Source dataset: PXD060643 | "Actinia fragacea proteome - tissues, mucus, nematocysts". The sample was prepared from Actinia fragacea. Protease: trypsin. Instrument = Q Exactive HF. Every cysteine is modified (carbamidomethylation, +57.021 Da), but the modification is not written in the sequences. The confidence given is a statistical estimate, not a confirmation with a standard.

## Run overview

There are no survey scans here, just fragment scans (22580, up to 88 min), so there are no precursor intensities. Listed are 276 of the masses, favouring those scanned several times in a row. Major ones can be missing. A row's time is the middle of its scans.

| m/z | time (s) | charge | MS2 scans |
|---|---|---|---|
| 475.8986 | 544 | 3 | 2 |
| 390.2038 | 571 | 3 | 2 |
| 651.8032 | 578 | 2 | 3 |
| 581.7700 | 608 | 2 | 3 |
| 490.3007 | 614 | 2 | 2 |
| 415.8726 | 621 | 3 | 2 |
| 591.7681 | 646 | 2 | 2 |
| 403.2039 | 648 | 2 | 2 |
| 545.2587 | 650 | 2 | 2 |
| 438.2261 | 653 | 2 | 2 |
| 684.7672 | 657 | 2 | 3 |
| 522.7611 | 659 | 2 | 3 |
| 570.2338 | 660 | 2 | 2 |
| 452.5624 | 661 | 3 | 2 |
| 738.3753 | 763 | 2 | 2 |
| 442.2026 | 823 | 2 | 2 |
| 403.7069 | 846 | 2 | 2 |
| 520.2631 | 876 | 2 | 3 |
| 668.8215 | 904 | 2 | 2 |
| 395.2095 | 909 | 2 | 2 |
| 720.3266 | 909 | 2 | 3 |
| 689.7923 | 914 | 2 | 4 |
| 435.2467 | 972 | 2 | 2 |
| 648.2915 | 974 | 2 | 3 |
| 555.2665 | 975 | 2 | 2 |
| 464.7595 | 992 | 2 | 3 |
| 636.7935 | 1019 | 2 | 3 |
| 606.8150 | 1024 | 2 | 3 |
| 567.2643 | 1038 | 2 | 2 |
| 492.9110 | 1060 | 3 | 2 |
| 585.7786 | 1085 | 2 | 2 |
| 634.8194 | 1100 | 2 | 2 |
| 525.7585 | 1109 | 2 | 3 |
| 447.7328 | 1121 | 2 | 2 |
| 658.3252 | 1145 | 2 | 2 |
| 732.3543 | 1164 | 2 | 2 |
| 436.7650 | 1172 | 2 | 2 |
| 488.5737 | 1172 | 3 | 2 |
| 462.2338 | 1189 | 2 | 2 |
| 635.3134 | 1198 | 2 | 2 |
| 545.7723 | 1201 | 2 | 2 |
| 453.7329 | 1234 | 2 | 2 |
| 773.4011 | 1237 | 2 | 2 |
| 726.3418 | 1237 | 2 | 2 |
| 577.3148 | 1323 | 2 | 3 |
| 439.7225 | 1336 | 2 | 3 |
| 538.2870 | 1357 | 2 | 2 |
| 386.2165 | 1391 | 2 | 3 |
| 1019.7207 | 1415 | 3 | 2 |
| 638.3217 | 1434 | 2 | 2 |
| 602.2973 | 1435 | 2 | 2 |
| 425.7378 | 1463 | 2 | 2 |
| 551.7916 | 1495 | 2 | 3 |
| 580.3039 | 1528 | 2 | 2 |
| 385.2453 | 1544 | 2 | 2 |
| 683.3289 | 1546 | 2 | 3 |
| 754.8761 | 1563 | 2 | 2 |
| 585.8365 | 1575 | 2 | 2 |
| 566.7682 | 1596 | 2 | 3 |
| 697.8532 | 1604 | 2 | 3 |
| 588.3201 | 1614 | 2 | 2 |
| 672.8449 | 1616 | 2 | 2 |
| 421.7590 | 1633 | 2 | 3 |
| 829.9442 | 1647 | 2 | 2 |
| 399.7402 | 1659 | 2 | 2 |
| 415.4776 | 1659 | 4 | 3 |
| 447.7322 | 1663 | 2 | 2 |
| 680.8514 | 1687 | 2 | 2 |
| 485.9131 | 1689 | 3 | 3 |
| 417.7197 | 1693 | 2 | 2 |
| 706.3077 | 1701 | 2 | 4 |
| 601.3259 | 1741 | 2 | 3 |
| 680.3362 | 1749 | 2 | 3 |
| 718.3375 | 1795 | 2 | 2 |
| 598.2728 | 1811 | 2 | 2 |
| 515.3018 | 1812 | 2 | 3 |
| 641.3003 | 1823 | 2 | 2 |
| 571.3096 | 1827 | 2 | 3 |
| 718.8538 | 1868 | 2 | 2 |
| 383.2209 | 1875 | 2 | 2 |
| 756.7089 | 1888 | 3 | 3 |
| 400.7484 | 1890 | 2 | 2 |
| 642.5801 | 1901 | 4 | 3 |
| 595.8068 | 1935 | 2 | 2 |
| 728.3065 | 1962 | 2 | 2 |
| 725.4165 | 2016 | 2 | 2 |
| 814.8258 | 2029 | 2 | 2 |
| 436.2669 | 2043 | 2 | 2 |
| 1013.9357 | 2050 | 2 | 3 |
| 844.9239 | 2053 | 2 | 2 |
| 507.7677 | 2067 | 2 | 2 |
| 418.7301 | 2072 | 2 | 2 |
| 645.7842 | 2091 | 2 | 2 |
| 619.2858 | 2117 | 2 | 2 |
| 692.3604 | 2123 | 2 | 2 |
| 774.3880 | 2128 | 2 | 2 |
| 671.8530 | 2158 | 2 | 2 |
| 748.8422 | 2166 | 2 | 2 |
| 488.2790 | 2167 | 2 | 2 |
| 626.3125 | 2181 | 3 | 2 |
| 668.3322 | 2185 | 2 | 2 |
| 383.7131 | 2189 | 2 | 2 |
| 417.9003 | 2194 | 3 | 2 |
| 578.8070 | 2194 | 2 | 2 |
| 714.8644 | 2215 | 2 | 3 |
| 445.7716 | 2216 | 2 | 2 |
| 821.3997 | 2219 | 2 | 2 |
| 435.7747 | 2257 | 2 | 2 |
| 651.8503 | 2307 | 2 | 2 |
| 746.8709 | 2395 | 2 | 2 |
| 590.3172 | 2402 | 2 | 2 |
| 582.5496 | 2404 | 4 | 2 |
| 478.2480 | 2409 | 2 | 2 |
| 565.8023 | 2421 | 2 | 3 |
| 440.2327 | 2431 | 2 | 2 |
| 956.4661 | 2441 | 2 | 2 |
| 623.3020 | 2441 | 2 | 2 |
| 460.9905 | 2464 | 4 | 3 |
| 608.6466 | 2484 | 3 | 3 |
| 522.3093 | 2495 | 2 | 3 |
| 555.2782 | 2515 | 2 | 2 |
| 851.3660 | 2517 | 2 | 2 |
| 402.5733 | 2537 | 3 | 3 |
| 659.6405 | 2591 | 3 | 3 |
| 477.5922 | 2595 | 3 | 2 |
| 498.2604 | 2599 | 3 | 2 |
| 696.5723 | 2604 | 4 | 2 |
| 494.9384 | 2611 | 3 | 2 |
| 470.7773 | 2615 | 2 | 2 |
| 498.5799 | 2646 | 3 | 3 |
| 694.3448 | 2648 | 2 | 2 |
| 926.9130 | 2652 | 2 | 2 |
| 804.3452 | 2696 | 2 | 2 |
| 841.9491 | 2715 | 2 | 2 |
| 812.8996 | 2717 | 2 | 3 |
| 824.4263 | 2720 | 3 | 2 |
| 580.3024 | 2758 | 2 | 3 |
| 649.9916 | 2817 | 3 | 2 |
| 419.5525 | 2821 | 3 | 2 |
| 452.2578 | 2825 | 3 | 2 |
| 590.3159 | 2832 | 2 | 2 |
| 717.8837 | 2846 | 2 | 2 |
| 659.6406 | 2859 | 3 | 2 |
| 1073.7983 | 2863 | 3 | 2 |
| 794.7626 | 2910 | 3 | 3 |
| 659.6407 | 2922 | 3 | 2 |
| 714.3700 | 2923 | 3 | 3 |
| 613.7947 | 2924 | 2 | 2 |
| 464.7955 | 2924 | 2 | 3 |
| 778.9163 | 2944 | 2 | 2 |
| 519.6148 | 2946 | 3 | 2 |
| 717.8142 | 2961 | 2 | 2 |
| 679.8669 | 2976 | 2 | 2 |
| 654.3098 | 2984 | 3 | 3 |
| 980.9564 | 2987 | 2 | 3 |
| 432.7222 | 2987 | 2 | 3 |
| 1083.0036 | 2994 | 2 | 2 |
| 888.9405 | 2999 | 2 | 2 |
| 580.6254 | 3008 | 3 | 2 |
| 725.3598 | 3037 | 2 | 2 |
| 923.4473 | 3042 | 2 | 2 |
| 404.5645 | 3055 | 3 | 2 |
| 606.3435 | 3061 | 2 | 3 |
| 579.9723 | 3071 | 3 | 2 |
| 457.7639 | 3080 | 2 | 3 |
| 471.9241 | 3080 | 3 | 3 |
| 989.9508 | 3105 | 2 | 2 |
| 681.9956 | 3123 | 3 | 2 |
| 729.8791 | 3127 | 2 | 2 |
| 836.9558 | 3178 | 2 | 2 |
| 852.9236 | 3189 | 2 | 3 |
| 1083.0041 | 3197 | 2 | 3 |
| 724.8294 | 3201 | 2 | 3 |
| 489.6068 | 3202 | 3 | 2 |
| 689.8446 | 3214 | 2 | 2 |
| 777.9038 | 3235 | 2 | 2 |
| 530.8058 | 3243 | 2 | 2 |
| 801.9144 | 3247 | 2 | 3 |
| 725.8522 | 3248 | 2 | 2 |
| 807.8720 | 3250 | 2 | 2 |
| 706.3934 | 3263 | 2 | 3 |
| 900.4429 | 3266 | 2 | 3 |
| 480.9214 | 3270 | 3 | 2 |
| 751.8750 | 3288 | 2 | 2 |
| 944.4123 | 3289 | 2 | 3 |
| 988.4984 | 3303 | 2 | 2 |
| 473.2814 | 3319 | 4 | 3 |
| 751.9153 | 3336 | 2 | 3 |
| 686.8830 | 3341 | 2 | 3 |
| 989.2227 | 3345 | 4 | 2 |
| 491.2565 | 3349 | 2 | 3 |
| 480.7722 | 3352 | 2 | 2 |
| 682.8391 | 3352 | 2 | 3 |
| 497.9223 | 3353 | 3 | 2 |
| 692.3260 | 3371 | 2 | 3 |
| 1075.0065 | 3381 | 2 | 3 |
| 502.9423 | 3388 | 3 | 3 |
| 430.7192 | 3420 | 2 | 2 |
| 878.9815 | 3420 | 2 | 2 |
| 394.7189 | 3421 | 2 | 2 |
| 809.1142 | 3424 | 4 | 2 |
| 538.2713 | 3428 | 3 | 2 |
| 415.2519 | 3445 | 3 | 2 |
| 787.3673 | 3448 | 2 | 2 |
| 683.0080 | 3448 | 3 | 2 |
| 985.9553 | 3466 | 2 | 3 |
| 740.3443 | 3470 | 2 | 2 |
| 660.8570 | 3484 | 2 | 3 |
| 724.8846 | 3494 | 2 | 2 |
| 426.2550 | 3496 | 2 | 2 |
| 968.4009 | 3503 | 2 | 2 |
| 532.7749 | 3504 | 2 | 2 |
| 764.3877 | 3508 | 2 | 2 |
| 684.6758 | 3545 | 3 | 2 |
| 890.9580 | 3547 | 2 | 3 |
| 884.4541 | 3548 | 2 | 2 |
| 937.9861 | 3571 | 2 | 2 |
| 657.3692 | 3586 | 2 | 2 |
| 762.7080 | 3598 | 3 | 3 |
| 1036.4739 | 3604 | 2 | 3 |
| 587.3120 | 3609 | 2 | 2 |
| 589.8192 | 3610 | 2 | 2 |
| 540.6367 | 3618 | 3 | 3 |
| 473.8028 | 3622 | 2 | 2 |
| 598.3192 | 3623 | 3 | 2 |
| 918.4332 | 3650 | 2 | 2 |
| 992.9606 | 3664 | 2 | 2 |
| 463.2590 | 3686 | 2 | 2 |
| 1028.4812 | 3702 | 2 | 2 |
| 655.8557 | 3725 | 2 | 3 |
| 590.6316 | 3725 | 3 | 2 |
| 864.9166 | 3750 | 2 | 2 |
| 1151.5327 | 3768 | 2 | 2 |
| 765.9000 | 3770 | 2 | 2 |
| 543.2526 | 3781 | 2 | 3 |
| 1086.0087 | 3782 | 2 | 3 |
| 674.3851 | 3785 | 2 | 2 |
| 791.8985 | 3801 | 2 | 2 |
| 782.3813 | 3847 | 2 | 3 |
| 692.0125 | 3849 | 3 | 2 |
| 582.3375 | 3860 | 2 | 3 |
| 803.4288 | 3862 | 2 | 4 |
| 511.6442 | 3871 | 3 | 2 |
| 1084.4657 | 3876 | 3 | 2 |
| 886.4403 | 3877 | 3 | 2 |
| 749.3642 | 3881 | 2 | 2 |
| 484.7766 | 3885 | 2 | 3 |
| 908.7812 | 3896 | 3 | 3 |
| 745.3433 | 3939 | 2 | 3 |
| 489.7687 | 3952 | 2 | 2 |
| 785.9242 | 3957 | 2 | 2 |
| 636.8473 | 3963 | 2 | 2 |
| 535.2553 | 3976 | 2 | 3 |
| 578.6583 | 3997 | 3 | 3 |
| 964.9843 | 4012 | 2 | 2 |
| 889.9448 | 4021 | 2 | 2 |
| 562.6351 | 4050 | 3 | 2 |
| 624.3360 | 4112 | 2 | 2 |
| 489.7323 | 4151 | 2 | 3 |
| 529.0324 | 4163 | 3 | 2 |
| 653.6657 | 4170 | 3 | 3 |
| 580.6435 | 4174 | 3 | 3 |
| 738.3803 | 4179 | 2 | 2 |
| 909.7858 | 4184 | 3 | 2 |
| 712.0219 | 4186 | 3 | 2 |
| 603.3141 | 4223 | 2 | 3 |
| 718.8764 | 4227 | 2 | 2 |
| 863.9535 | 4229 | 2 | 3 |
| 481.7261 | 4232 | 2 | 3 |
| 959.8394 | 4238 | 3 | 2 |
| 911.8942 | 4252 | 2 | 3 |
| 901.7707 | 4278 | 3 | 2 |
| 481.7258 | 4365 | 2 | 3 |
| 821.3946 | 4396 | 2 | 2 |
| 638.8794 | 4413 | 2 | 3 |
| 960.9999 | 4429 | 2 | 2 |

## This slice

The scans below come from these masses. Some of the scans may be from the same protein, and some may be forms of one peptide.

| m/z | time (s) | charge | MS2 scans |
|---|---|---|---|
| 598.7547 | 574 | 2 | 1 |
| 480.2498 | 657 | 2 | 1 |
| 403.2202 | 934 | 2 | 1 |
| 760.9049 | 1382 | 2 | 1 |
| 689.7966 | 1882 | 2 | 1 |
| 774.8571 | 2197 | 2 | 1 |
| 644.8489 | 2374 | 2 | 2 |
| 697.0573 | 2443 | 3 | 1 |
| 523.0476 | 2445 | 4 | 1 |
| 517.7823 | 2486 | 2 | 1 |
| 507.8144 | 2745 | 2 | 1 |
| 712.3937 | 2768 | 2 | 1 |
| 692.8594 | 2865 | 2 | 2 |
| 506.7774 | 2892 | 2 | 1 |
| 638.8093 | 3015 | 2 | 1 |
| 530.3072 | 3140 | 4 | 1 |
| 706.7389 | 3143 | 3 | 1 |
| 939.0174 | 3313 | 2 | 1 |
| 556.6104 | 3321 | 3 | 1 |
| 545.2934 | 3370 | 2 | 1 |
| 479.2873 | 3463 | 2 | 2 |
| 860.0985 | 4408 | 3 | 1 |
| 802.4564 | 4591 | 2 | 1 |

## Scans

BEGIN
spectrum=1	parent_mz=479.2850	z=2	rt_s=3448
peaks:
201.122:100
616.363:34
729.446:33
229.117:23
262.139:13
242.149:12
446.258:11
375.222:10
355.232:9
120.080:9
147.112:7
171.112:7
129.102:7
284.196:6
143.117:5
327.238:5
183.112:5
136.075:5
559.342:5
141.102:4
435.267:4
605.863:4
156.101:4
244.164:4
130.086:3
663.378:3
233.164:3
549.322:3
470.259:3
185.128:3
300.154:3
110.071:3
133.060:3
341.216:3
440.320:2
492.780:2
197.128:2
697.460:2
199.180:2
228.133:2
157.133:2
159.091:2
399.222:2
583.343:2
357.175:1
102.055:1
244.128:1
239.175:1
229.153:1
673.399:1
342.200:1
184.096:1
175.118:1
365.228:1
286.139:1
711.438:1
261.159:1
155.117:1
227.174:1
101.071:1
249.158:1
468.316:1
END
Proposed sequence: DIIGLALDK (confidence 0.99)
Source protein: Dihydropyrimidine dehydrogenase [NADP(+)] (LOC116293513, A0A6P8HKB1, Actinia tenebrosa)
Explained peaks: 129.102 y1-H2O, 130.086 y1-NH3, 143.117 int IG-CO, 147.112 y1, 157.133 int LA-CO, 171.112 int IG, 185.128 int LA, 199.180 int II-CO, 201.122 a2, 227.174 int II, 229.117 b2, 242.149 int GLA, 244.128 y2-H2O, 262.139 y2, 284.196 int IIG, 300.154 int ALD, 342.200 b3, 355.232 int IGLA, 365.228 y7++, 375.222 y3, 399.222 b4, 446.258 y4, 559.342 y5, 583.343 b6, 616.363 y6, 711.438 y7-H2O, 729.446 y7

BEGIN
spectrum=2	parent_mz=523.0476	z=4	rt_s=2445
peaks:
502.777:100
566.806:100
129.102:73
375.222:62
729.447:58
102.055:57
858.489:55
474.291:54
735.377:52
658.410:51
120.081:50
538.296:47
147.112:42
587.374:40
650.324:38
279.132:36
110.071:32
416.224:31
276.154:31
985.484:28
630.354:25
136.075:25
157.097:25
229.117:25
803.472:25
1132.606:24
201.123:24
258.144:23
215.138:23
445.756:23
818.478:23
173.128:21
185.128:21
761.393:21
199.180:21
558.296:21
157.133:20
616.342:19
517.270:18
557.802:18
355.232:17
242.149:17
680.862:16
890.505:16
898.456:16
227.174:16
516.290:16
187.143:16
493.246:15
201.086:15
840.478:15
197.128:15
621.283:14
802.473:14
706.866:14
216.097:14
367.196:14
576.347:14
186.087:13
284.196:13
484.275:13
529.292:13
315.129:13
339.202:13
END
Proposed sequence: KPLHTIAENAGVEAALVVEK (confidence 0.99)
Source protein: 60 kDa heat shock protein, mitochondrial-like (LOC116296731, A0A6P8HZE9, Actinia tenebrosa)
Explained peaks: 102.055 imm. E, 110.071 imm. H, 129.102 y1-H2O, 147.112 y1, 157.097 int GV, 157.133 int IA-CO, 185.128 int IA, 186.087 int NA, 187.143 int TI-CO, 197.128 int TI-H2O, 201.086 int AE, 201.123 int VE-CO, 215.138 int TI, 229.117 int VE, 258.144 y2-H2O, 276.154 y2, 284.196 int ALV, 315.129 int AEN, 355.232 int AALV, 375.222 y3, 445.756 b8++, 474.291 y4, 502.777 b9++, 529.292 b10-H2O++, 538.296 b10++, 557.802 b11-H2O++, 558.296 b11-NH3++, 566.806 b11++, 587.374 y5, 616.342 b12++, 658.410 y6, 680.862 b13++, 729.447 y7, 840.478 y8-H2O, 858.489 y8, 890.505 b8, 1132.606 b11

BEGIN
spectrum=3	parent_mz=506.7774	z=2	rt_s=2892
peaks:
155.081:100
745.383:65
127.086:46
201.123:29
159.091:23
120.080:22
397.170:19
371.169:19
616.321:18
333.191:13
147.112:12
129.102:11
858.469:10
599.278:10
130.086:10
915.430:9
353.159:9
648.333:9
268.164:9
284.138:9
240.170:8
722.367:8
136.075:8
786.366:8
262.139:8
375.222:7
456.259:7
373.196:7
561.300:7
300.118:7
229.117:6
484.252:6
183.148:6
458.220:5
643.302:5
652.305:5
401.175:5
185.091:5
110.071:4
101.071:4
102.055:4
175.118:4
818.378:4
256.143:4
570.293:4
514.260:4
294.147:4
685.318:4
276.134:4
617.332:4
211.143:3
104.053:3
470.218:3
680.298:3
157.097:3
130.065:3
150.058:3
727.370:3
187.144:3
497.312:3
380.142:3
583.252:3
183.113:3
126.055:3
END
Proposed sequence: GPLPSWIDK (confidence 0.99)
Source protein: Uncharacterized protein LOC116306425 isoform X1 (LOC116306425, A0A6P8IYU9, Actinia tenebrosa)
Explained peaks: 127.086 a2, 129.102 y1-H2O, 130.086 y1-NH3, 147.112 y1, 155.081 b2, 157.097 int PS-CO, 159.091 imm. W, 183.148 int PL-CO, 185.091 int PS, 201.123 int ID-CO, 211.143 int PL, 229.117 int ID, 240.170 a3, 262.139 y2, 268.164 b3, 353.159 int PSW-H2O, 371.169 int PSW, 373.196 y6++, 375.222 y3, 484.252 int LPSW, 561.300 y4, 599.278 int PSWID, 648.333 y5, 727.370 y6-H2O, 745.383 y6, 858.469 y7

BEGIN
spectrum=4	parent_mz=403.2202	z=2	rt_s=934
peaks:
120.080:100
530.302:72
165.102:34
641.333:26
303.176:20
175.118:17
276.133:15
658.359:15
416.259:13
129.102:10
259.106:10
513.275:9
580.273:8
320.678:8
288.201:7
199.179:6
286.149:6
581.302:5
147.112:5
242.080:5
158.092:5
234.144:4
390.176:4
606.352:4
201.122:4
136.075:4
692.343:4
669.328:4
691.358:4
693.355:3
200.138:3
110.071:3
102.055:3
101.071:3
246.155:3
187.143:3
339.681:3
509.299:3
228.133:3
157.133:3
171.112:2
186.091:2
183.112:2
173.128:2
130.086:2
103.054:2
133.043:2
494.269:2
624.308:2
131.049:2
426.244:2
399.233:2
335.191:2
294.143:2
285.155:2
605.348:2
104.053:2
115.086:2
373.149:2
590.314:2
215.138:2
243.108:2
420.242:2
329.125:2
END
Proposed sequence: FQNIGAR (confidence 0.99)
Source protein: 60 kDa heat shock protein, mitochondrial-like (LOC116296731, A0A6P8HZE9, Actinia tenebrosa)
Explained peaks: 101.071 imm. Q, 120.080 imm. F, 158.092 y1-NH3, 171.112 int IG, 175.118 y1, 200.138 int NI-CO, 228.133 int NI, 243.108 int QN, 246.155 y2, 259.106 b2-NH3, 276.133 b2, 285.155 int NIG, 286.149 y3-NH3, 303.176 y3, 373.149 b3-NH3, 390.176 b3, 399.233 y4-NH3, 416.259 y4, 513.275 y5-NH3, 530.302 y5, 641.333 y6-NH3, 658.359 y6

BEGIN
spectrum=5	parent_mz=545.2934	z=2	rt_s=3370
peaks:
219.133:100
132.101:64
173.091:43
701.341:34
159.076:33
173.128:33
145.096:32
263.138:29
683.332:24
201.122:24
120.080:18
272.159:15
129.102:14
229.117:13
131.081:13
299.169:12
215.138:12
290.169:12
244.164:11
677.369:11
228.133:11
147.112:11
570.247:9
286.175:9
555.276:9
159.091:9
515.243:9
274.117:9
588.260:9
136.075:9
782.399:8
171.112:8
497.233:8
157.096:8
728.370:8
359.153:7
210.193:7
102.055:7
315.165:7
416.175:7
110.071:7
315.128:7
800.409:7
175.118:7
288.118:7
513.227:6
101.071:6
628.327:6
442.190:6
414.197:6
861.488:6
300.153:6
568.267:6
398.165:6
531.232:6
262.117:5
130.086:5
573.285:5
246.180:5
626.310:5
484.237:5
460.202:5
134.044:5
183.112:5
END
Proposed sequence: TAITDAAGVASL (confidence 0.99)
Source protein: 60 kDa heat shock protein, mitochondrial-like (LOC116296731, A0A6P8HZE9, Actinia tenebrosa)
Explained peaks: 129.102 int GV-CO, 131.081 int AS-CO, 132.101 y1, 145.096 a2, 157.096 int GV, 159.076 int AS, 171.112 int VA, 173.091 b2, 201.122 y2-H2O, 215.138 int IT, 219.133 y2, 228.133 int AGV, 272.159 y3-H2O, 286.175 b3, 288.118 int TDA, 290.169 y3, 299.169 int AAGV, 315.128 int DAAG, 315.165 int GVAS, 359.153 int TDAA, 484.237 b5-H2O, 555.276 b6-H2O, 573.285 b6, 626.310 b7-H2O, 683.332 b8-H2O, 701.341 b8, 782.399 b9-H2O, 800.409 b9

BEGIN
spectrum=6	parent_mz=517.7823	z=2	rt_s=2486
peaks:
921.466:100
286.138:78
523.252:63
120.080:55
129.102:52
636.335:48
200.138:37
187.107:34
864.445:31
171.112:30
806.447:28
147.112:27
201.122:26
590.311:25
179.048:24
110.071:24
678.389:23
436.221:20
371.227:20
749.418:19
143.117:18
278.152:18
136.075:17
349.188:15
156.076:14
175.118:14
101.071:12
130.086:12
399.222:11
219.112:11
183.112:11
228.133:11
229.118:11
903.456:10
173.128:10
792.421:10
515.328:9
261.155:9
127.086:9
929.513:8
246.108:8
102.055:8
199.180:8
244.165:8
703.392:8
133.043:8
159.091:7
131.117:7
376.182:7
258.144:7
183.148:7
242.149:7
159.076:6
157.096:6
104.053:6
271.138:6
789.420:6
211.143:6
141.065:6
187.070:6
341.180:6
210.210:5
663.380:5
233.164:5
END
Proposed sequence: IGDLISSAMK (confidence 0.99)
Source protein: 60 kDa heat shock protein, mitochondrial-like (LOC116296731, A0A6P8HZE9, Actinia tenebrosa)
Explained peaks: 104.053 imm. M, 129.102 y1-H2O, 130.086 y1-NH3, 141.065 int SA-H2O, 143.117 a2, 147.112 y1, 159.076 int SA, 171.112 b2, 173.128 int IS-CO, 183.112 int IS-H2O, 201.122 int IS, 229.118 int DL, 246.108 int SSA, 258.144 a3, 278.152 y2, 286.138 b3, 349.188 y3, 371.227 a4, 399.222 b4, 436.221 y4, 523.252 y5, 636.335 y6, 749.418 y7, 864.445 y8, 903.456 y9-H2O, 921.466 y9

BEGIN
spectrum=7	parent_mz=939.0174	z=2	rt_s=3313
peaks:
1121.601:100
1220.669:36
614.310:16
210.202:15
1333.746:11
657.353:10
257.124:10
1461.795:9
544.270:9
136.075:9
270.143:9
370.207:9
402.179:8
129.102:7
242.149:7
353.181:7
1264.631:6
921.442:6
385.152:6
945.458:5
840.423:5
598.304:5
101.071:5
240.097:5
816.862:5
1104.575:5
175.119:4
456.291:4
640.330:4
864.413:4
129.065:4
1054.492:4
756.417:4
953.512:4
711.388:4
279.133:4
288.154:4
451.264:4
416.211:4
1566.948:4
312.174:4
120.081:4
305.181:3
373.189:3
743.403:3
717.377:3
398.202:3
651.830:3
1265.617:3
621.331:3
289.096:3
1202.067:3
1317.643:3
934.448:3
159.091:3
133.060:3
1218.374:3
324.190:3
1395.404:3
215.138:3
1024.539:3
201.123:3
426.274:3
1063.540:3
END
Proposed sequence: SSIQQIVPALELANTHR (confidence 0.99)
Source protein: 60 kDa heat shock protein, mitochondrial-like (LOC116296731, A0A6P8HZE9, Actinia tenebrosa)
Explained peaks: 101.071 imm. Q, 175.119 y1, 201.123 int SI, 242.149 int IQ, 257.124 int QQ, 270.143 b3-H2O, 288.154 b3, 312.174 y2, 370.207 int IQQ, 398.202 b4-H2O, 416.211 b4, 544.270 b5, 598.304 y5, 640.330 b6-NH3, 657.353 b6, 711.388 y6, 756.417 b7, 840.423 y7, 953.512 y8, 1024.539 y9, 1104.575 y10-NH3, 1121.601 y10, 1220.669 y11, 1333.746 y12, 1461.795 y13

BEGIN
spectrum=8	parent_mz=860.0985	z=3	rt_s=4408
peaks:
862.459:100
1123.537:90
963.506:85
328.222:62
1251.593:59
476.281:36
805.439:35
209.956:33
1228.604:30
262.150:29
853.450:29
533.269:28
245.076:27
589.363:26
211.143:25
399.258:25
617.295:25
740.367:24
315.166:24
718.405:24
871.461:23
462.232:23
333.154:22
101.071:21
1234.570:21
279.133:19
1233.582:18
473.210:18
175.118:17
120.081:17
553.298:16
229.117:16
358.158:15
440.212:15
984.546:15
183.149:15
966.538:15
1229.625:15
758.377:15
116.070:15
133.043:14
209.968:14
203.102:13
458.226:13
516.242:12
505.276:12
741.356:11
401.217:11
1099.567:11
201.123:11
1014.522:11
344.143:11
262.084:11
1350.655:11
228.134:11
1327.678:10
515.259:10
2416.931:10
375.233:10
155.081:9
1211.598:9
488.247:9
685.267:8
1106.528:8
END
Proposed sequence: FGQGTGPILLDEVQCTGSELTLSR (confidence 0.99)
Source protein: Prolow-density lipoprotein receptor-related protein 1-like (LOC116293445, A0A6P8HK20, Actinia tenebrosa)
Explained peaks: 101.071 imm. Q, 120.081 imm. F, 133.043 imm. C(cam), 155.081 int GP, 175.118 y1, 183.149 int PI-CO, 201.123 int LS, 211.143 int PI, 228.134 int VQ, 229.117 int LD, 245.076 int DE, 262.084 int CT, 262.150 y2, 328.222 int LTL, 333.154 b3, 344.143 int DEV, 358.158 int LDE, 375.233 y3, 473.210 b5-H2O, 476.281 y4, 589.363 y5, 617.295 y11-H2O++, 718.405 y6, 741.356 b8-NH3, 758.377 b8, 805.439 y7, 853.450 b9-H2O, 862.459 y8, 871.461 b9, 963.506 y9, 966.538 b10-H2O, 984.546 b10, 1099.567 b11, 1123.537 y10, 1211.598 b12-NH3, 1228.604 b12, 1233.582 y11-H2O, 1234.570 y11-NH3, 1251.593 y11, 1327.678 b13, 1350.655 y12

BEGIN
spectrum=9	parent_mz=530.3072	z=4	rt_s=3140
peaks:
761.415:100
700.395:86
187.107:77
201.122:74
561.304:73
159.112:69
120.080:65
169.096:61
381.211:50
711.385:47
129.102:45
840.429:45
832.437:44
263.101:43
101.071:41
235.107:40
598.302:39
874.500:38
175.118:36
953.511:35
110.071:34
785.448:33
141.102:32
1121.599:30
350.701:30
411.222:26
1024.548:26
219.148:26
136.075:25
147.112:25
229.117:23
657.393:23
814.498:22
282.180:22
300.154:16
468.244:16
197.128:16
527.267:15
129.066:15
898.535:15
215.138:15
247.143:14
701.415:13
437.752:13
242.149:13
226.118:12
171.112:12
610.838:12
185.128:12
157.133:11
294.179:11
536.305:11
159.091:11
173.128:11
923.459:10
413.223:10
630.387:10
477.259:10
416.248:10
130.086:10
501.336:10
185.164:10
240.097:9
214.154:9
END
Relative to scan 7, this peptide measures about 241.18 Da heavier. Recurring here: that scan's y1, y5, y6, y7, y8, y9 and y10. Shifted by that mass: scan 7's b4 to 657.393 (b6 here), b5 to 785.448 (b7 here), b6 to 898.535 (b8 here).
Proposed sequence: KISSIQQIVPALELANTHR (confidence 0.99)
Source protein: 60 kDa heat shock protein, mitochondrial-like (LOC116296731, A0A6P8HZE9, Actinia tenebrosa)
Explained peaks: 101.071 imm. Q, 110.071 imm. H, 175.118 y1, 282.180 int PAL, 411.222 int PALE, 413.223 y3, 416.248 b4, 477.259 y8++, 527.267 y4, 561.304 y10++, 598.302 y5, 610.838 y11++, 657.393 b6, 711.385 y6, 785.448 b7, 840.429 y7, 898.535 b8, 953.511 y8, 1024.548 y9, 1121.599 y10

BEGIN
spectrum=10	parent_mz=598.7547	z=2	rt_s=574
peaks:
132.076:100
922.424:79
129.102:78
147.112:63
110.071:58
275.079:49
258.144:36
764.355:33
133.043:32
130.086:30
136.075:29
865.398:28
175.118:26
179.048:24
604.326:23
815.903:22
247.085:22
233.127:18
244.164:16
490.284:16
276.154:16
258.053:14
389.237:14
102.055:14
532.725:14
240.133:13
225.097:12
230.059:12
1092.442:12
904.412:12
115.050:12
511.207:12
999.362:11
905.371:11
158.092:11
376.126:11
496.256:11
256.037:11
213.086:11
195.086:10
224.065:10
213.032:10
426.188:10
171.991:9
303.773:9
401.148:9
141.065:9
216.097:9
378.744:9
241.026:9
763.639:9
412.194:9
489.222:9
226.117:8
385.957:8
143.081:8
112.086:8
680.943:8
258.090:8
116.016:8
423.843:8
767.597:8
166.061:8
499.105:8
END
Proposed sequence: NCGTCNTLEK (confidence 0.99)
Source protein: Dihydropyrimidine dehydrogenase [NADP(+)] (LOC116293513, A0A6P8HKB1, Actinia tenebrosa)
Explained peaks: 102.055 imm. E, 129.102 y1-H2O, 130.086 y1-NH3, 133.043 imm. C(cam), 147.112 y1, 247.085 a2, 258.053 b2-NH3, 258.144 y2-H2O, 275.079 b2, 276.154 y2, 376.126 int TCN, 389.237 y3, 490.284 y4, 532.725 y9-H2O++, 604.326 y5, 764.355 y6, 865.398 y7, 904.412 y8-H2O, 922.424 y8

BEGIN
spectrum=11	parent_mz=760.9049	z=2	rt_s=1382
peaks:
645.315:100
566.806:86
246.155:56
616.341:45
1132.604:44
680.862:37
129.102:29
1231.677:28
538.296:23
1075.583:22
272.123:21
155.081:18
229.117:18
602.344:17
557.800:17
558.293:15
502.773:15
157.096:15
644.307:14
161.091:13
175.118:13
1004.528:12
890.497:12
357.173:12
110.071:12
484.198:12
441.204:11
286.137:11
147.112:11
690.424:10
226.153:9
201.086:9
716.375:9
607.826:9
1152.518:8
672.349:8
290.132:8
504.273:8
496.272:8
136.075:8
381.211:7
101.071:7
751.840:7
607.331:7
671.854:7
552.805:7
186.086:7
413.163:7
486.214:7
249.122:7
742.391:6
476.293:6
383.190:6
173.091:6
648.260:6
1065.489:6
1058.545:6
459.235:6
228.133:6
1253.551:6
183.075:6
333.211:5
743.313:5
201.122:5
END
Against scan 2, this peptide measures about 568.37 Da lighter. Shared peaks include scan 2's b8, b9++, b10++, b11, b11++, b12++ and b13++. Moved by the same mass: scan 2's y8 to 290.132 (y3 here).
Proposed sequence: KPLHTIAENAGVEAA (confidence 0.99)
Source protein: 60 kDa heat shock protein, mitochondrial-like (LOC116296731, A0A6P8HZE9, Actinia tenebrosa)
Explained peaks: 110.071 imm. H, 129.102 int GV-CO, 157.096 int GV, 161.091 y2, 173.091 int AE-CO, 183.075 int AE-H2O, 186.086 int NA, 201.086 int AE, 201.122 int VE-CO, 226.153 b2, 228.133 int AGV, 229.117 int VE, 272.123 y3-H2O, 286.137 int GVE, 290.132 y3, 357.173 int AGVE, 476.293 b4, 502.773 b9++, 538.296 b10++, 557.800 b11-H2O++, 558.293 b11-NH3++, 566.806 b11++, 607.331 b12-H2O++, 607.826 b12-NH3++, 616.341 b12++, 671.854 b13-H2O++, 672.349 b13-NH3++, 680.862 b13++, 690.424 b6, 716.375 b14++, 743.313 y8-NH3, 890.497 b8, 1004.528 b9, 1058.545 b10-NH3, 1075.583 b10, 1132.604 b11, 1231.677 b12

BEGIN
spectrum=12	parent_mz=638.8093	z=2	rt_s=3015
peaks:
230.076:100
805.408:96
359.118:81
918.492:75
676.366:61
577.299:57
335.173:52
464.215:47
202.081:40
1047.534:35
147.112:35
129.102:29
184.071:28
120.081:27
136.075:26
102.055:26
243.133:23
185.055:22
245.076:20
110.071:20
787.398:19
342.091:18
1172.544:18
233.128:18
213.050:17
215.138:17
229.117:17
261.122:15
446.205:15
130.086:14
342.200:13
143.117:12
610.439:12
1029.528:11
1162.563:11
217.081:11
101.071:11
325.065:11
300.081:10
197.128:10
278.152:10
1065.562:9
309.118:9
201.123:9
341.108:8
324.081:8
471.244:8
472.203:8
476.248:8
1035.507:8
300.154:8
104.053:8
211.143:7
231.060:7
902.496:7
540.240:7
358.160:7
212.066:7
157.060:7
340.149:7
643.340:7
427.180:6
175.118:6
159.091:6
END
Proposed sequence: NDELEVIEGMK (confidence 0.99)
Source protein: 60 kDa heat shock protein, mitochondrial-like (LOC116296731, A0A6P8HZE9, Actinia tenebrosa)
Explained peaks: 102.055 imm. E, 104.053 imm. M, 129.102 y1-H2O, 130.086 y1-NH3, 147.112 y1, 201.123 int EV-CO, 202.081 a2, 212.066 b2-H2O, 213.050 b2-NH3, 215.138 int EL-CO, 217.081 int DE-CO, 229.117 int EV, 230.076 b2, 243.133 int EL, 245.076 int DE, 261.122 y2-NH3, 278.152 y2, 300.154 int IEG, 335.173 y3, 340.149 int DEL-H2O, 341.108 b3-H2O, 342.091 b3-NH3, 342.200 int LEV, 358.160 int DEL, 359.118 b3, 446.205 y4-H2O, 464.215 y4, 471.244 int ELEV, 472.203 b4, 577.299 y5, 676.366 y6, 787.398 y7-H2O, 805.408 y7, 918.492 y8, 1029.528 y9-H2O, 1047.534 y9, 1162.563 y10

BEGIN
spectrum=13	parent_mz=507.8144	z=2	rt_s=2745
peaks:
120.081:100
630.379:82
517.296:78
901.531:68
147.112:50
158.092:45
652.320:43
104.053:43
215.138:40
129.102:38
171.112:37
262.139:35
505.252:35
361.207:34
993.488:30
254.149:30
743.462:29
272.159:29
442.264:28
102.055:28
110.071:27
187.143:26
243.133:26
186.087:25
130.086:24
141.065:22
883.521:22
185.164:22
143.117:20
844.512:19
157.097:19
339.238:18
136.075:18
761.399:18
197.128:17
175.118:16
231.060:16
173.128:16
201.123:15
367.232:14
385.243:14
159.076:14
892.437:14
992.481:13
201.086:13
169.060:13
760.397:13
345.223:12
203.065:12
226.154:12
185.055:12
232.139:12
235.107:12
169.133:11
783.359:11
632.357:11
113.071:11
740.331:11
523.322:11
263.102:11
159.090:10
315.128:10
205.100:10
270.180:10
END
Proposed sequence: IGTLLGVVDK (confidence 0.99)
Source protein: Eukaryotic translation initiation factor 3 subunit F (LOC116301758, A0A6P8IJ43, Actinia tenebrosa)
Explained peaks: 129.102 y1-H2O, 130.086 y1-NH3, 143.117 a2, 147.112 y1, 171.112 b2, 254.149 b3-H2O, 262.139 y2, 270.180 int LGV, 272.159 b3, 361.207 y3, 367.232 b4-H2O, 385.243 b4, 442.264 y4-H2O, 517.296 y5, 630.379 y6, 743.462 y7, 844.512 y8, 883.521 y9-H2O, 901.531 y9

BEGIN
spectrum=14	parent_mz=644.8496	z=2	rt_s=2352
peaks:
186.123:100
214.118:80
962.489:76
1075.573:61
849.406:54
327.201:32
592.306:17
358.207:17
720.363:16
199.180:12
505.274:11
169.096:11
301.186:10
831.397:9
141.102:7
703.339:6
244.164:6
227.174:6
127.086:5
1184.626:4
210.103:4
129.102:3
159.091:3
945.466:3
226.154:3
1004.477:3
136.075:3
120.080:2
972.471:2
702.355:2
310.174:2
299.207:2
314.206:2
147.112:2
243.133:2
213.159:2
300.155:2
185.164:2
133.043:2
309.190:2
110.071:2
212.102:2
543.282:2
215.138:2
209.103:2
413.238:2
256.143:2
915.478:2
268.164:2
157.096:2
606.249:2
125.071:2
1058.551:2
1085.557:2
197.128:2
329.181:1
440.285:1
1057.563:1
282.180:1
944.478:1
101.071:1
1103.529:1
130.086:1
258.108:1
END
Proposed sequence: NVIIEQSFGGPK (confidence 0.99)
Source protein: 60 kDa heat shock protein, mitochondrial-like (LOC116296731, A0A6P8HZE9, Actinia tenebrosa)
Explained peaks: 101.071 imm. Q, 120.080 imm. F, 129.102 y1-H2O, 130.086 y1-NH3, 147.112 y1, 185.164 int VI-CO, 186.123 a2, 199.180 int II-CO, 212.102 int GGP, 213.159 int VI, 214.118 b2, 215.138 int IE-CO, 226.154 y2-H2O, 227.174 int II, 243.133 int IE, 244.164 y2, 258.108 int EQ, 299.207 a3, 301.186 y3, 309.190 b3-H2O, 310.174 b3-NH3, 327.201 b3, 358.207 y4, 440.285 b4, 505.274 y5, 592.306 y6, 702.355 y7-H2O, 703.339 y7-NH3, 720.363 y7, 831.397 y8-H2O, 849.406 y8, 944.478 y9-H2O, 945.466 y9-NH3, 962.489 y9, 1057.563 y10-H2O, 1058.551 y10-NH3, 1075.573 y10

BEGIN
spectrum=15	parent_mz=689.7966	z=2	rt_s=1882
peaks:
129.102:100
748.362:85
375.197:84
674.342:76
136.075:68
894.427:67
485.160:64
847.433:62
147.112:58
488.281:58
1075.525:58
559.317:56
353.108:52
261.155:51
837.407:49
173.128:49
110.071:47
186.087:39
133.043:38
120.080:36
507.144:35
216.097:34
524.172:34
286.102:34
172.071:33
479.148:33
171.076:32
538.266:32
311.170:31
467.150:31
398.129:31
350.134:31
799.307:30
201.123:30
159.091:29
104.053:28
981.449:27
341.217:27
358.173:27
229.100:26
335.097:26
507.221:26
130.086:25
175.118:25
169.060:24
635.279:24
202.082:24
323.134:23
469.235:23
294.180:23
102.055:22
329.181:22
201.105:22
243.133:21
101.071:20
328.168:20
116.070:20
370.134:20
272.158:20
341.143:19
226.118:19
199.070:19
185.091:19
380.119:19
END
Proposed sequence: [-17.0265]-QDGNSGYDALNNK (confidence 0.99)
Source protein: 60 kDa heat shock protein, mitochondrial-like (LOC116296731, A0A6P8HZE9, Actinia tenebrosa)
Explained peaks: 101.071 imm. Q, 129.102 y1-H2O, 130.086 y1-NH3, 136.075 imm. Y, 147.112 y1, 199.070 a2, 261.155 y2, 350.134 int YDA, 358.173 y3-NH3, 370.134 a4, 375.197 y3, 380.119 b4-H2O, 398.129 b4, 467.150 b5-H2O, 485.160 b5, 488.281 y4, 524.172 b6-H2O, 559.317 y5, 674.342 y6, 837.407 y7, 894.427 y8

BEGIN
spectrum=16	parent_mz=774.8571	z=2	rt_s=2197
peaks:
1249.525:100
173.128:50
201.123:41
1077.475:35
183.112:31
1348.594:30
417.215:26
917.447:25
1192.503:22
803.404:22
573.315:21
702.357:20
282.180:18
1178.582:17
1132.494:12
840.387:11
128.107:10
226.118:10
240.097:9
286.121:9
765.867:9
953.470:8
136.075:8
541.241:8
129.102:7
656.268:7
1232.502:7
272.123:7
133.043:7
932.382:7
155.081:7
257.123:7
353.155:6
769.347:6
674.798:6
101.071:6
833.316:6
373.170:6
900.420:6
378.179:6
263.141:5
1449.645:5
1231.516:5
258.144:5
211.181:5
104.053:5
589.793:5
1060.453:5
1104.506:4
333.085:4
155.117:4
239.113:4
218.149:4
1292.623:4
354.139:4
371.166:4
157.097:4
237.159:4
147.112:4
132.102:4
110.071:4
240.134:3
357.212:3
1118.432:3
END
Proposed sequence: unidentified

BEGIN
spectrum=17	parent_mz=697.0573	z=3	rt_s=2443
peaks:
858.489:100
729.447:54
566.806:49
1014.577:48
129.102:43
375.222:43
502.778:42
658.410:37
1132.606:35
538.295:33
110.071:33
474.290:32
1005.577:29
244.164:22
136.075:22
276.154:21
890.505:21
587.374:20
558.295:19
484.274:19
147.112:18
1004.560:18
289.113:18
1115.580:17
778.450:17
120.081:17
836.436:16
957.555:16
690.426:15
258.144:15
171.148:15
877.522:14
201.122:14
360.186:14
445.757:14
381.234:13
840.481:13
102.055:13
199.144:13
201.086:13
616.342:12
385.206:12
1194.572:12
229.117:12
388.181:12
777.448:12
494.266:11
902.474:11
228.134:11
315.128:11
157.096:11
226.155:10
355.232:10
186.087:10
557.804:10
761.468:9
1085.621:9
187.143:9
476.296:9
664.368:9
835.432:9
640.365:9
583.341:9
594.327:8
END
The same neutral mass as scan 2, in a different charge state and at about the same time. Recurring here: scan 2's y1, y2, y3, y4, y5, y6, y7 and y8.
Proposed sequence: KPLHTIAENAGVEAALVVEK (confidence 0.99)
Source protein: 60 kDa heat shock protein, mitochondrial-like (LOC116296731, A0A6P8HZE9, Actinia tenebrosa)
Explained peaks: 102.055 imm. E, 110.071 imm. H, 129.102 y1-H2O, 147.112 y1, 157.096 int GV, 171.148 int VV-CO, 186.087 int NA, 199.144 int VV, 201.086 int AE, 201.122 int VE-CO, 226.155 b2, 228.134 int AGV, 229.117 int VE, 258.144 y2-H2O, 276.154 y2, 315.128 int AEN, 355.232 int AALV, 375.222 y3, 381.234 b7++, 385.206 int EAAL, 445.757 b8++, 474.290 y4, 476.296 b4, 494.266 b9-NH3++, 502.778 b9++, 538.295 b10++, 557.804 b11-H2O++, 558.295 b11-NH3++, 566.806 b11++, 587.374 y5, 616.342 b12++, 658.410 y6, 690.426 b6, 729.447 y7, 761.468 b7, 840.481 y8-H2O, 858.489 y8, 890.505 b8, 957.555 y9, 1014.577 y10, 1085.621 y11, 1115.580 b11-NH3, 1132.606 b11

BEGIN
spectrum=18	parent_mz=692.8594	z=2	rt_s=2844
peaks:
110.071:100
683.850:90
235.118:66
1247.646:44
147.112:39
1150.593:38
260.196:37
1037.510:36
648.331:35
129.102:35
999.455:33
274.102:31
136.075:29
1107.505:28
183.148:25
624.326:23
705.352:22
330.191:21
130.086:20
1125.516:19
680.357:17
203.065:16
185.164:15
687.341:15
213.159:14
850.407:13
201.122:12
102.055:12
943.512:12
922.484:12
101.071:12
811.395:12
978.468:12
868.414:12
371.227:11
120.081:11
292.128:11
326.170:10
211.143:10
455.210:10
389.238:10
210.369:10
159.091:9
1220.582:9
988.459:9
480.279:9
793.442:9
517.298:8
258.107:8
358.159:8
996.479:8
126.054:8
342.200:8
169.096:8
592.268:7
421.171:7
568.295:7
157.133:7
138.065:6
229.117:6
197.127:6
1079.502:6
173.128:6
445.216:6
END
Proposed sequence: HPLDEIYQELK (confidence 0.99)
Source protein: Carboxypeptidase B-like (LOC116293345, A0A6P8HJR5, Actinia tenebrosa)
Explained peaks: 101.071 imm. Q, 102.055 imm. E, 110.071 imm. H, 129.102 y1-H2O, 130.086 y1-NH3, 136.075 imm. Y, 147.112 y1, 183.148 int PL-CO, 201.122 int LD-CO, 211.143 int PL, 229.117 int LD, 235.118 b2, 258.107 int QE, 260.196 y2, 292.128 int YQ, 326.170 int PLD, 330.191 b3-H2O, 358.159 int LDE, 371.227 y3-H2O, 389.238 y3, 421.171 int YQE, 445.216 b4-H2O, 455.210 int PLDE, 517.298 y4, 568.295 int PLDEI, 592.268 b5, 624.326 y10++, 680.357 y5, 683.850 prec-H2O++, 687.341 b6-H2O, 705.352 b6, 793.442 y6, 850.407 b7-H2O, 868.414 b7, 922.484 y7, 978.468 b8-H2O, 996.479 b8, 1037.510 y8, 1107.505 b9-H2O, 1125.516 b9, 1150.593 y9, 1220.582 b10-H2O, 1247.646 y10

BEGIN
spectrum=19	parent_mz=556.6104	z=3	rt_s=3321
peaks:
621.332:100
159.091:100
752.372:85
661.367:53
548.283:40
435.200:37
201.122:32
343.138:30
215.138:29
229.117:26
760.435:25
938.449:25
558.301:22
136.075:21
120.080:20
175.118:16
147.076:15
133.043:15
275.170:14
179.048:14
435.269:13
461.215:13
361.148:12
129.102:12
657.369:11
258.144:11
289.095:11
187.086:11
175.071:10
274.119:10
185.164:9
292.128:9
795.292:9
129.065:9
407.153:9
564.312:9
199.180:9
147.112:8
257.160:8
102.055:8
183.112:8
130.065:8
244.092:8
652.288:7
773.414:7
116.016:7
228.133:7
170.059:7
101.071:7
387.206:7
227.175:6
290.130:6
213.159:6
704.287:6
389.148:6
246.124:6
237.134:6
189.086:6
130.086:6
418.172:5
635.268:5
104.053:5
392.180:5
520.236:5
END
Proposed sequence: VEYQDCLVLLCQK (confidence 0.99)
Source protein: 60 kDa heat shock protein, mitochondrial-like (LOC116296731, A0A6P8HZE9, Actinia tenebrosa)
Explained peaks: 101.071 imm. Q, 102.055 imm. E, 129.102 y1-H2O, 130.086 y1-NH3, 133.043 imm. C(cam), 136.075 imm. Y, 147.112 y1, 201.122 a2, 229.117 b2, 257.160 y2-H2O, 258.144 y2-NH3, 275.170 y2, 387.206 int LLC, 389.148 int DCL, 392.180 b3, 407.153 int YQD, 418.172 y3-NH3, 435.200 y3, 520.236 b4, 548.283 y4, 635.268 b5, 661.367 y5, 760.435 y6, 795.292 b6

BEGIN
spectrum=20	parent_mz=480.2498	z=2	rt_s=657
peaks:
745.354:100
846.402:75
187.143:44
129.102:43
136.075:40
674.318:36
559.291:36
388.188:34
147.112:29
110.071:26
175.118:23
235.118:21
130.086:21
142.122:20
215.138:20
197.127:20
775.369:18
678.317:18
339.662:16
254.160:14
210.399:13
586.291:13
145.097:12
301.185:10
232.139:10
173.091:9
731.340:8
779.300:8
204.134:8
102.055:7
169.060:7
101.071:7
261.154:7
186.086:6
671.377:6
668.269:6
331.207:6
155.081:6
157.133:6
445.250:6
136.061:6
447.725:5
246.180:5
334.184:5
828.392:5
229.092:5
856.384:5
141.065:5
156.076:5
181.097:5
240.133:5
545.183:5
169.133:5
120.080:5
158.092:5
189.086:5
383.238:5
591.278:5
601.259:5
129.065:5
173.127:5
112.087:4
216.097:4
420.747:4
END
Proposed sequence: ITADNNVGR (confidence 0.99)
Source protein: Eukaryotic translation initiation factor 3 subunit F (LOC116301758, A0A6P8IJ43, Actinia tenebrosa)
Explained peaks: 112.087 imm. R-NH3, 145.097 int TA-CO, 155.081 int TA-H2O, 158.092 y1-NH3, 173.091 int TA, 175.118 y1, 187.143 a2, 197.127 b2-H2O, 215.138 b2, 229.092 int NN, 232.139 y2, 331.207 y3, 445.250 y4, 559.291 y5, 674.318 y6, 745.354 y7, 828.392 y8-H2O, 846.402 y8

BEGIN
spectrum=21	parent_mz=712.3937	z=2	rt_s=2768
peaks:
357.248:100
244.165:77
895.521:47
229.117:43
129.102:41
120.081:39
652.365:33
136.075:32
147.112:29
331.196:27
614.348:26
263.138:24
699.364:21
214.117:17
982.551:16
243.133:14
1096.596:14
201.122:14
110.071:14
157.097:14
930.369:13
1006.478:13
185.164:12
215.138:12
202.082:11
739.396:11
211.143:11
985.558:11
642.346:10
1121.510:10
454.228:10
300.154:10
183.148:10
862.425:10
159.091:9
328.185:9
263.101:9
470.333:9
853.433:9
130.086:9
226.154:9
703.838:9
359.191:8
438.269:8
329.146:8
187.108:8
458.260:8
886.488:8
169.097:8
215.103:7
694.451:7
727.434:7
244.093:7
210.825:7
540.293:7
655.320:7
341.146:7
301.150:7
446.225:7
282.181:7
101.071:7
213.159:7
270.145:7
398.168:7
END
Proposed sequence: IDVNSPAIGVVDPK (confidence 0.99)
Source protein: Calsequestrin (LOC116295963, A0A6P8I4Q8, Actinia tenebrosa)
Explained peaks: 129.102 y1-H2O, 130.086 y1-NH3, 147.112 y1, 201.122 a2, 226.154 y2-H2O, 229.117 b2, 244.165 y2, 282.181 int PAI, 301.150 int VNS, 328.185 b3, 329.146 int DVN, 359.191 y3, 438.269 int PAIGV, 458.260 y4, 614.348 y6, 727.434 y7, 895.521 y9, 982.551 y10, 1096.596 y11

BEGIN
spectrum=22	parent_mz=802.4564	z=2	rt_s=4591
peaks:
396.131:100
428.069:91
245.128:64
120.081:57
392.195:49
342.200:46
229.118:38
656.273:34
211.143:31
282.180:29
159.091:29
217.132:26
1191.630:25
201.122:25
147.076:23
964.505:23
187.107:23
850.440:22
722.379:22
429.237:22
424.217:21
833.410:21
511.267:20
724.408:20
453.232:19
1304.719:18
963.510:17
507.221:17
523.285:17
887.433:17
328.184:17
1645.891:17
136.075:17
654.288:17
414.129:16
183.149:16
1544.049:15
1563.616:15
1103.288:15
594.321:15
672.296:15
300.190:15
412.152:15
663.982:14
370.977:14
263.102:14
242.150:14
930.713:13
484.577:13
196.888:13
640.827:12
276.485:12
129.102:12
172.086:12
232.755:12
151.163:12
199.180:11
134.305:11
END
Proposed sequence: VSILDLLQQAVNYK (confidence 0.99)
Source protein: NHP2-like protein 1 (LOC116304264, A0A6P8IUJ9, Actinia tenebrosa)
Explained peaks: 129.102 y1-H2O, 136.075 imm. Y, 187.107 b2, 282.180 b3-H2O, 300.190 b3, 424.217 y3, 523.285 y4, 594.321 y5, 722.379 y6, 833.410 y7-NH3, 850.440 y7, 1191.630 y10, 1304.719 y11

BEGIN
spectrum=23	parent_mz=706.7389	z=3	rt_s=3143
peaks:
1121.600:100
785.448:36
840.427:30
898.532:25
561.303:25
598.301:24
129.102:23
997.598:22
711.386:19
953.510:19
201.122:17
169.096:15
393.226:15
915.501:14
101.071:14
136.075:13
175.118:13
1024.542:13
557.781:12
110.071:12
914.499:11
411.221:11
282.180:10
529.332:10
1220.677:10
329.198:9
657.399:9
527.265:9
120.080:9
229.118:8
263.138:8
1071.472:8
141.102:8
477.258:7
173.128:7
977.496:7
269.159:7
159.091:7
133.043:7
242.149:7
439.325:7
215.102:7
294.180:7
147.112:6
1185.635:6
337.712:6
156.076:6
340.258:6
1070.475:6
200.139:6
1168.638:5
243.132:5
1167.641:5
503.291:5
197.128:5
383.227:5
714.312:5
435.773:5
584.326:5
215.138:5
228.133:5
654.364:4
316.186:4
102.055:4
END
Same neutral mass as scan 9, in a different charge state and at about the same time. Recurring here: scan 9's y5, y6, y7, y8, y8++, y9, y10 and y10++.
Proposed sequence: KISSIQQIVPALELANTHR (confidence 0.99)
Source protein: 60 kDa heat shock protein, mitochondrial-like (LOC116296731, A0A6P8HZE9, Actinia tenebrosa)
Explained peaks: 101.071 imm. Q, 102.055 imm. E, 110.071 imm. H, 141.102 int PA-CO, 169.096 int PA, 173.128 int IS-CO, 175.118 y1, 197.128 int VP, 201.122 int IS, 215.138 int LE-CO, 242.149 int IQ, 243.132 int LE, 282.180 int PAL, 329.198 b6++, 393.226 b7++, 411.221 int PALE, 477.258 y8++, 527.265 y4, 529.332 b5, 561.303 y10++, 598.301 y5, 711.386 y6, 785.448 b7, 840.427 y7, 898.532 b8, 953.510 y8, 997.598 b9, 1024.542 y9, 1121.600 y10, 1220.677 y11

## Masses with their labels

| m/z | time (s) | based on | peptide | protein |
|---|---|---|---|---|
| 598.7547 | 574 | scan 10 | NCGTCNTLEK | Dihydropyrimidine dehydrogenase [NADP(+)] (A0A6P8HKB1) |
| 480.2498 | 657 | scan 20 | ITADNNVGR | Eukaryotic translation initiation factor 3 subunit F (A0A6P8IJ43) |
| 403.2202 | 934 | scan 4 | FQNIGAR | 60 kDa heat shock protein, mitochondrial-like (A0A6P8HZE9) |
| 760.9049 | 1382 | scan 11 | KPLHTIAENAGVEAA | 60 kDa heat shock protein, mitochondrial-like (A0A6P8HZE9) |
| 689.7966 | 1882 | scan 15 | [-17.0265]-QDGNSGYDALNNK | 60 kDa heat shock protein, mitochondrial-like (A0A6P8HZE9) |
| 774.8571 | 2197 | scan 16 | not assigned | - |
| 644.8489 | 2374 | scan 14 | NVIIEQSFGGPK | 60 kDa heat shock protein, mitochondrial-like (A0A6P8HZE9) |
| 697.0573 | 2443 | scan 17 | KPLHTIAENAGVEAALVVEK | 60 kDa heat shock protein, mitochondrial-like (A0A6P8HZE9) |
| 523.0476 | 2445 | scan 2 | KPLHTIAENAGVEAALVVEK | 60 kDa heat shock protein, mitochondrial-like (A0A6P8HZE9) |
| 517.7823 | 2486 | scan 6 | IGDLISSAMK | 60 kDa heat shock protein, mitochondrial-like (A0A6P8HZE9) |
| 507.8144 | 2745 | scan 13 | IGTLLGVVDK | Eukaryotic translation initiation factor 3 subunit F (A0A6P8IJ43) |
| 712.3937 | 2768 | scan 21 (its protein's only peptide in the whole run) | IDVNSPAIGVVDPK | Calsequestrin (A0A6P8I4Q8) (rests on one peptide) |
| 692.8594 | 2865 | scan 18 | HPLDEIYQELK | Carboxypeptidase B-like (A0A6P8HJR5) |
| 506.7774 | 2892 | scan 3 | GPLPSWIDK | Uncharacterized protein LOC116306425 isoform X1 (A0A6P8IYU9) |
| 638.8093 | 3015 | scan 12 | NDELEVIEGMK | 60 kDa heat shock protein, mitochondrial-like (A0A6P8HZE9) |
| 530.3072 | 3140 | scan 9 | KISSIQQIVPALELANTHR | 60 kDa heat shock protein, mitochondrial-like (A0A6P8HZE9) |
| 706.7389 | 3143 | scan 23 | KISSIQQIVPALELANTHR | 60 kDa heat shock protein, mitochondrial-like (A0A6P8HZE9) |
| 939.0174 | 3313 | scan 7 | SSIQQIVPALELANTHR | 60 kDa heat shock protein, mitochondrial-like (A0A6P8HZE9) |
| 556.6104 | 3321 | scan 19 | VEYQDCLVLLCQK | 60 kDa heat shock protein, mitochondrial-like (A0A6P8HZE9) |
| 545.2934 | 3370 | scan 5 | TAITDAAGVASL | 60 kDa heat shock protein, mitochondrial-like (A0A6P8HZE9) |
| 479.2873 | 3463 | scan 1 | DIIGLALDK | Dihydropyrimidine dehydrogenase [NADP(+)] (A0A6P8HKB1) |
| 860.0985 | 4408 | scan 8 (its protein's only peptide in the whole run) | FGQGTGPILLDEVQCTGSELTLSR | Prolow-density lipoprotein receptor-related protein 1-like (A0A6P8HK20) (rests on one peptide) |
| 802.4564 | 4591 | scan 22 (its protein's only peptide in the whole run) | VSILDLLQQAVNYK | NHP2-like protein 1 (A0A6P8IUJ9) (rests on one peptide) |

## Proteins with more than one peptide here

- Scans 1 and 10: 2 peptides of Dihydropyrimidine dehydrogenase [NADP(+)] (LOC116293513, A0A6P8HKB1, Actinia tenebrosa). These scans cover residues 46-55 and 924-932 of its 1026 residues.
- Scans 2, 4, 5, 6, 7, 9, 11, 12, 14, 15, 17, 19 and 23: 11 peptides of 60 kDa heat shock protein, mitochondrial-like (LOC116296731, A0A6P8HZE9, Actinia tenebrosa). These scans cover residues 70-81, 99-105, 191-200, 217-227, 246-277, 483-502, 506-518 and 536-547 of its 585 residues.
- Scans 13 and 20: 2 peptides of Eukaryotic translation initiation factor 3 subunit F (LOC116301758, A0A6P8IJ43, Actinia tenebrosa). These scans cover residues 34-43 and 215-223 of its 275 residues.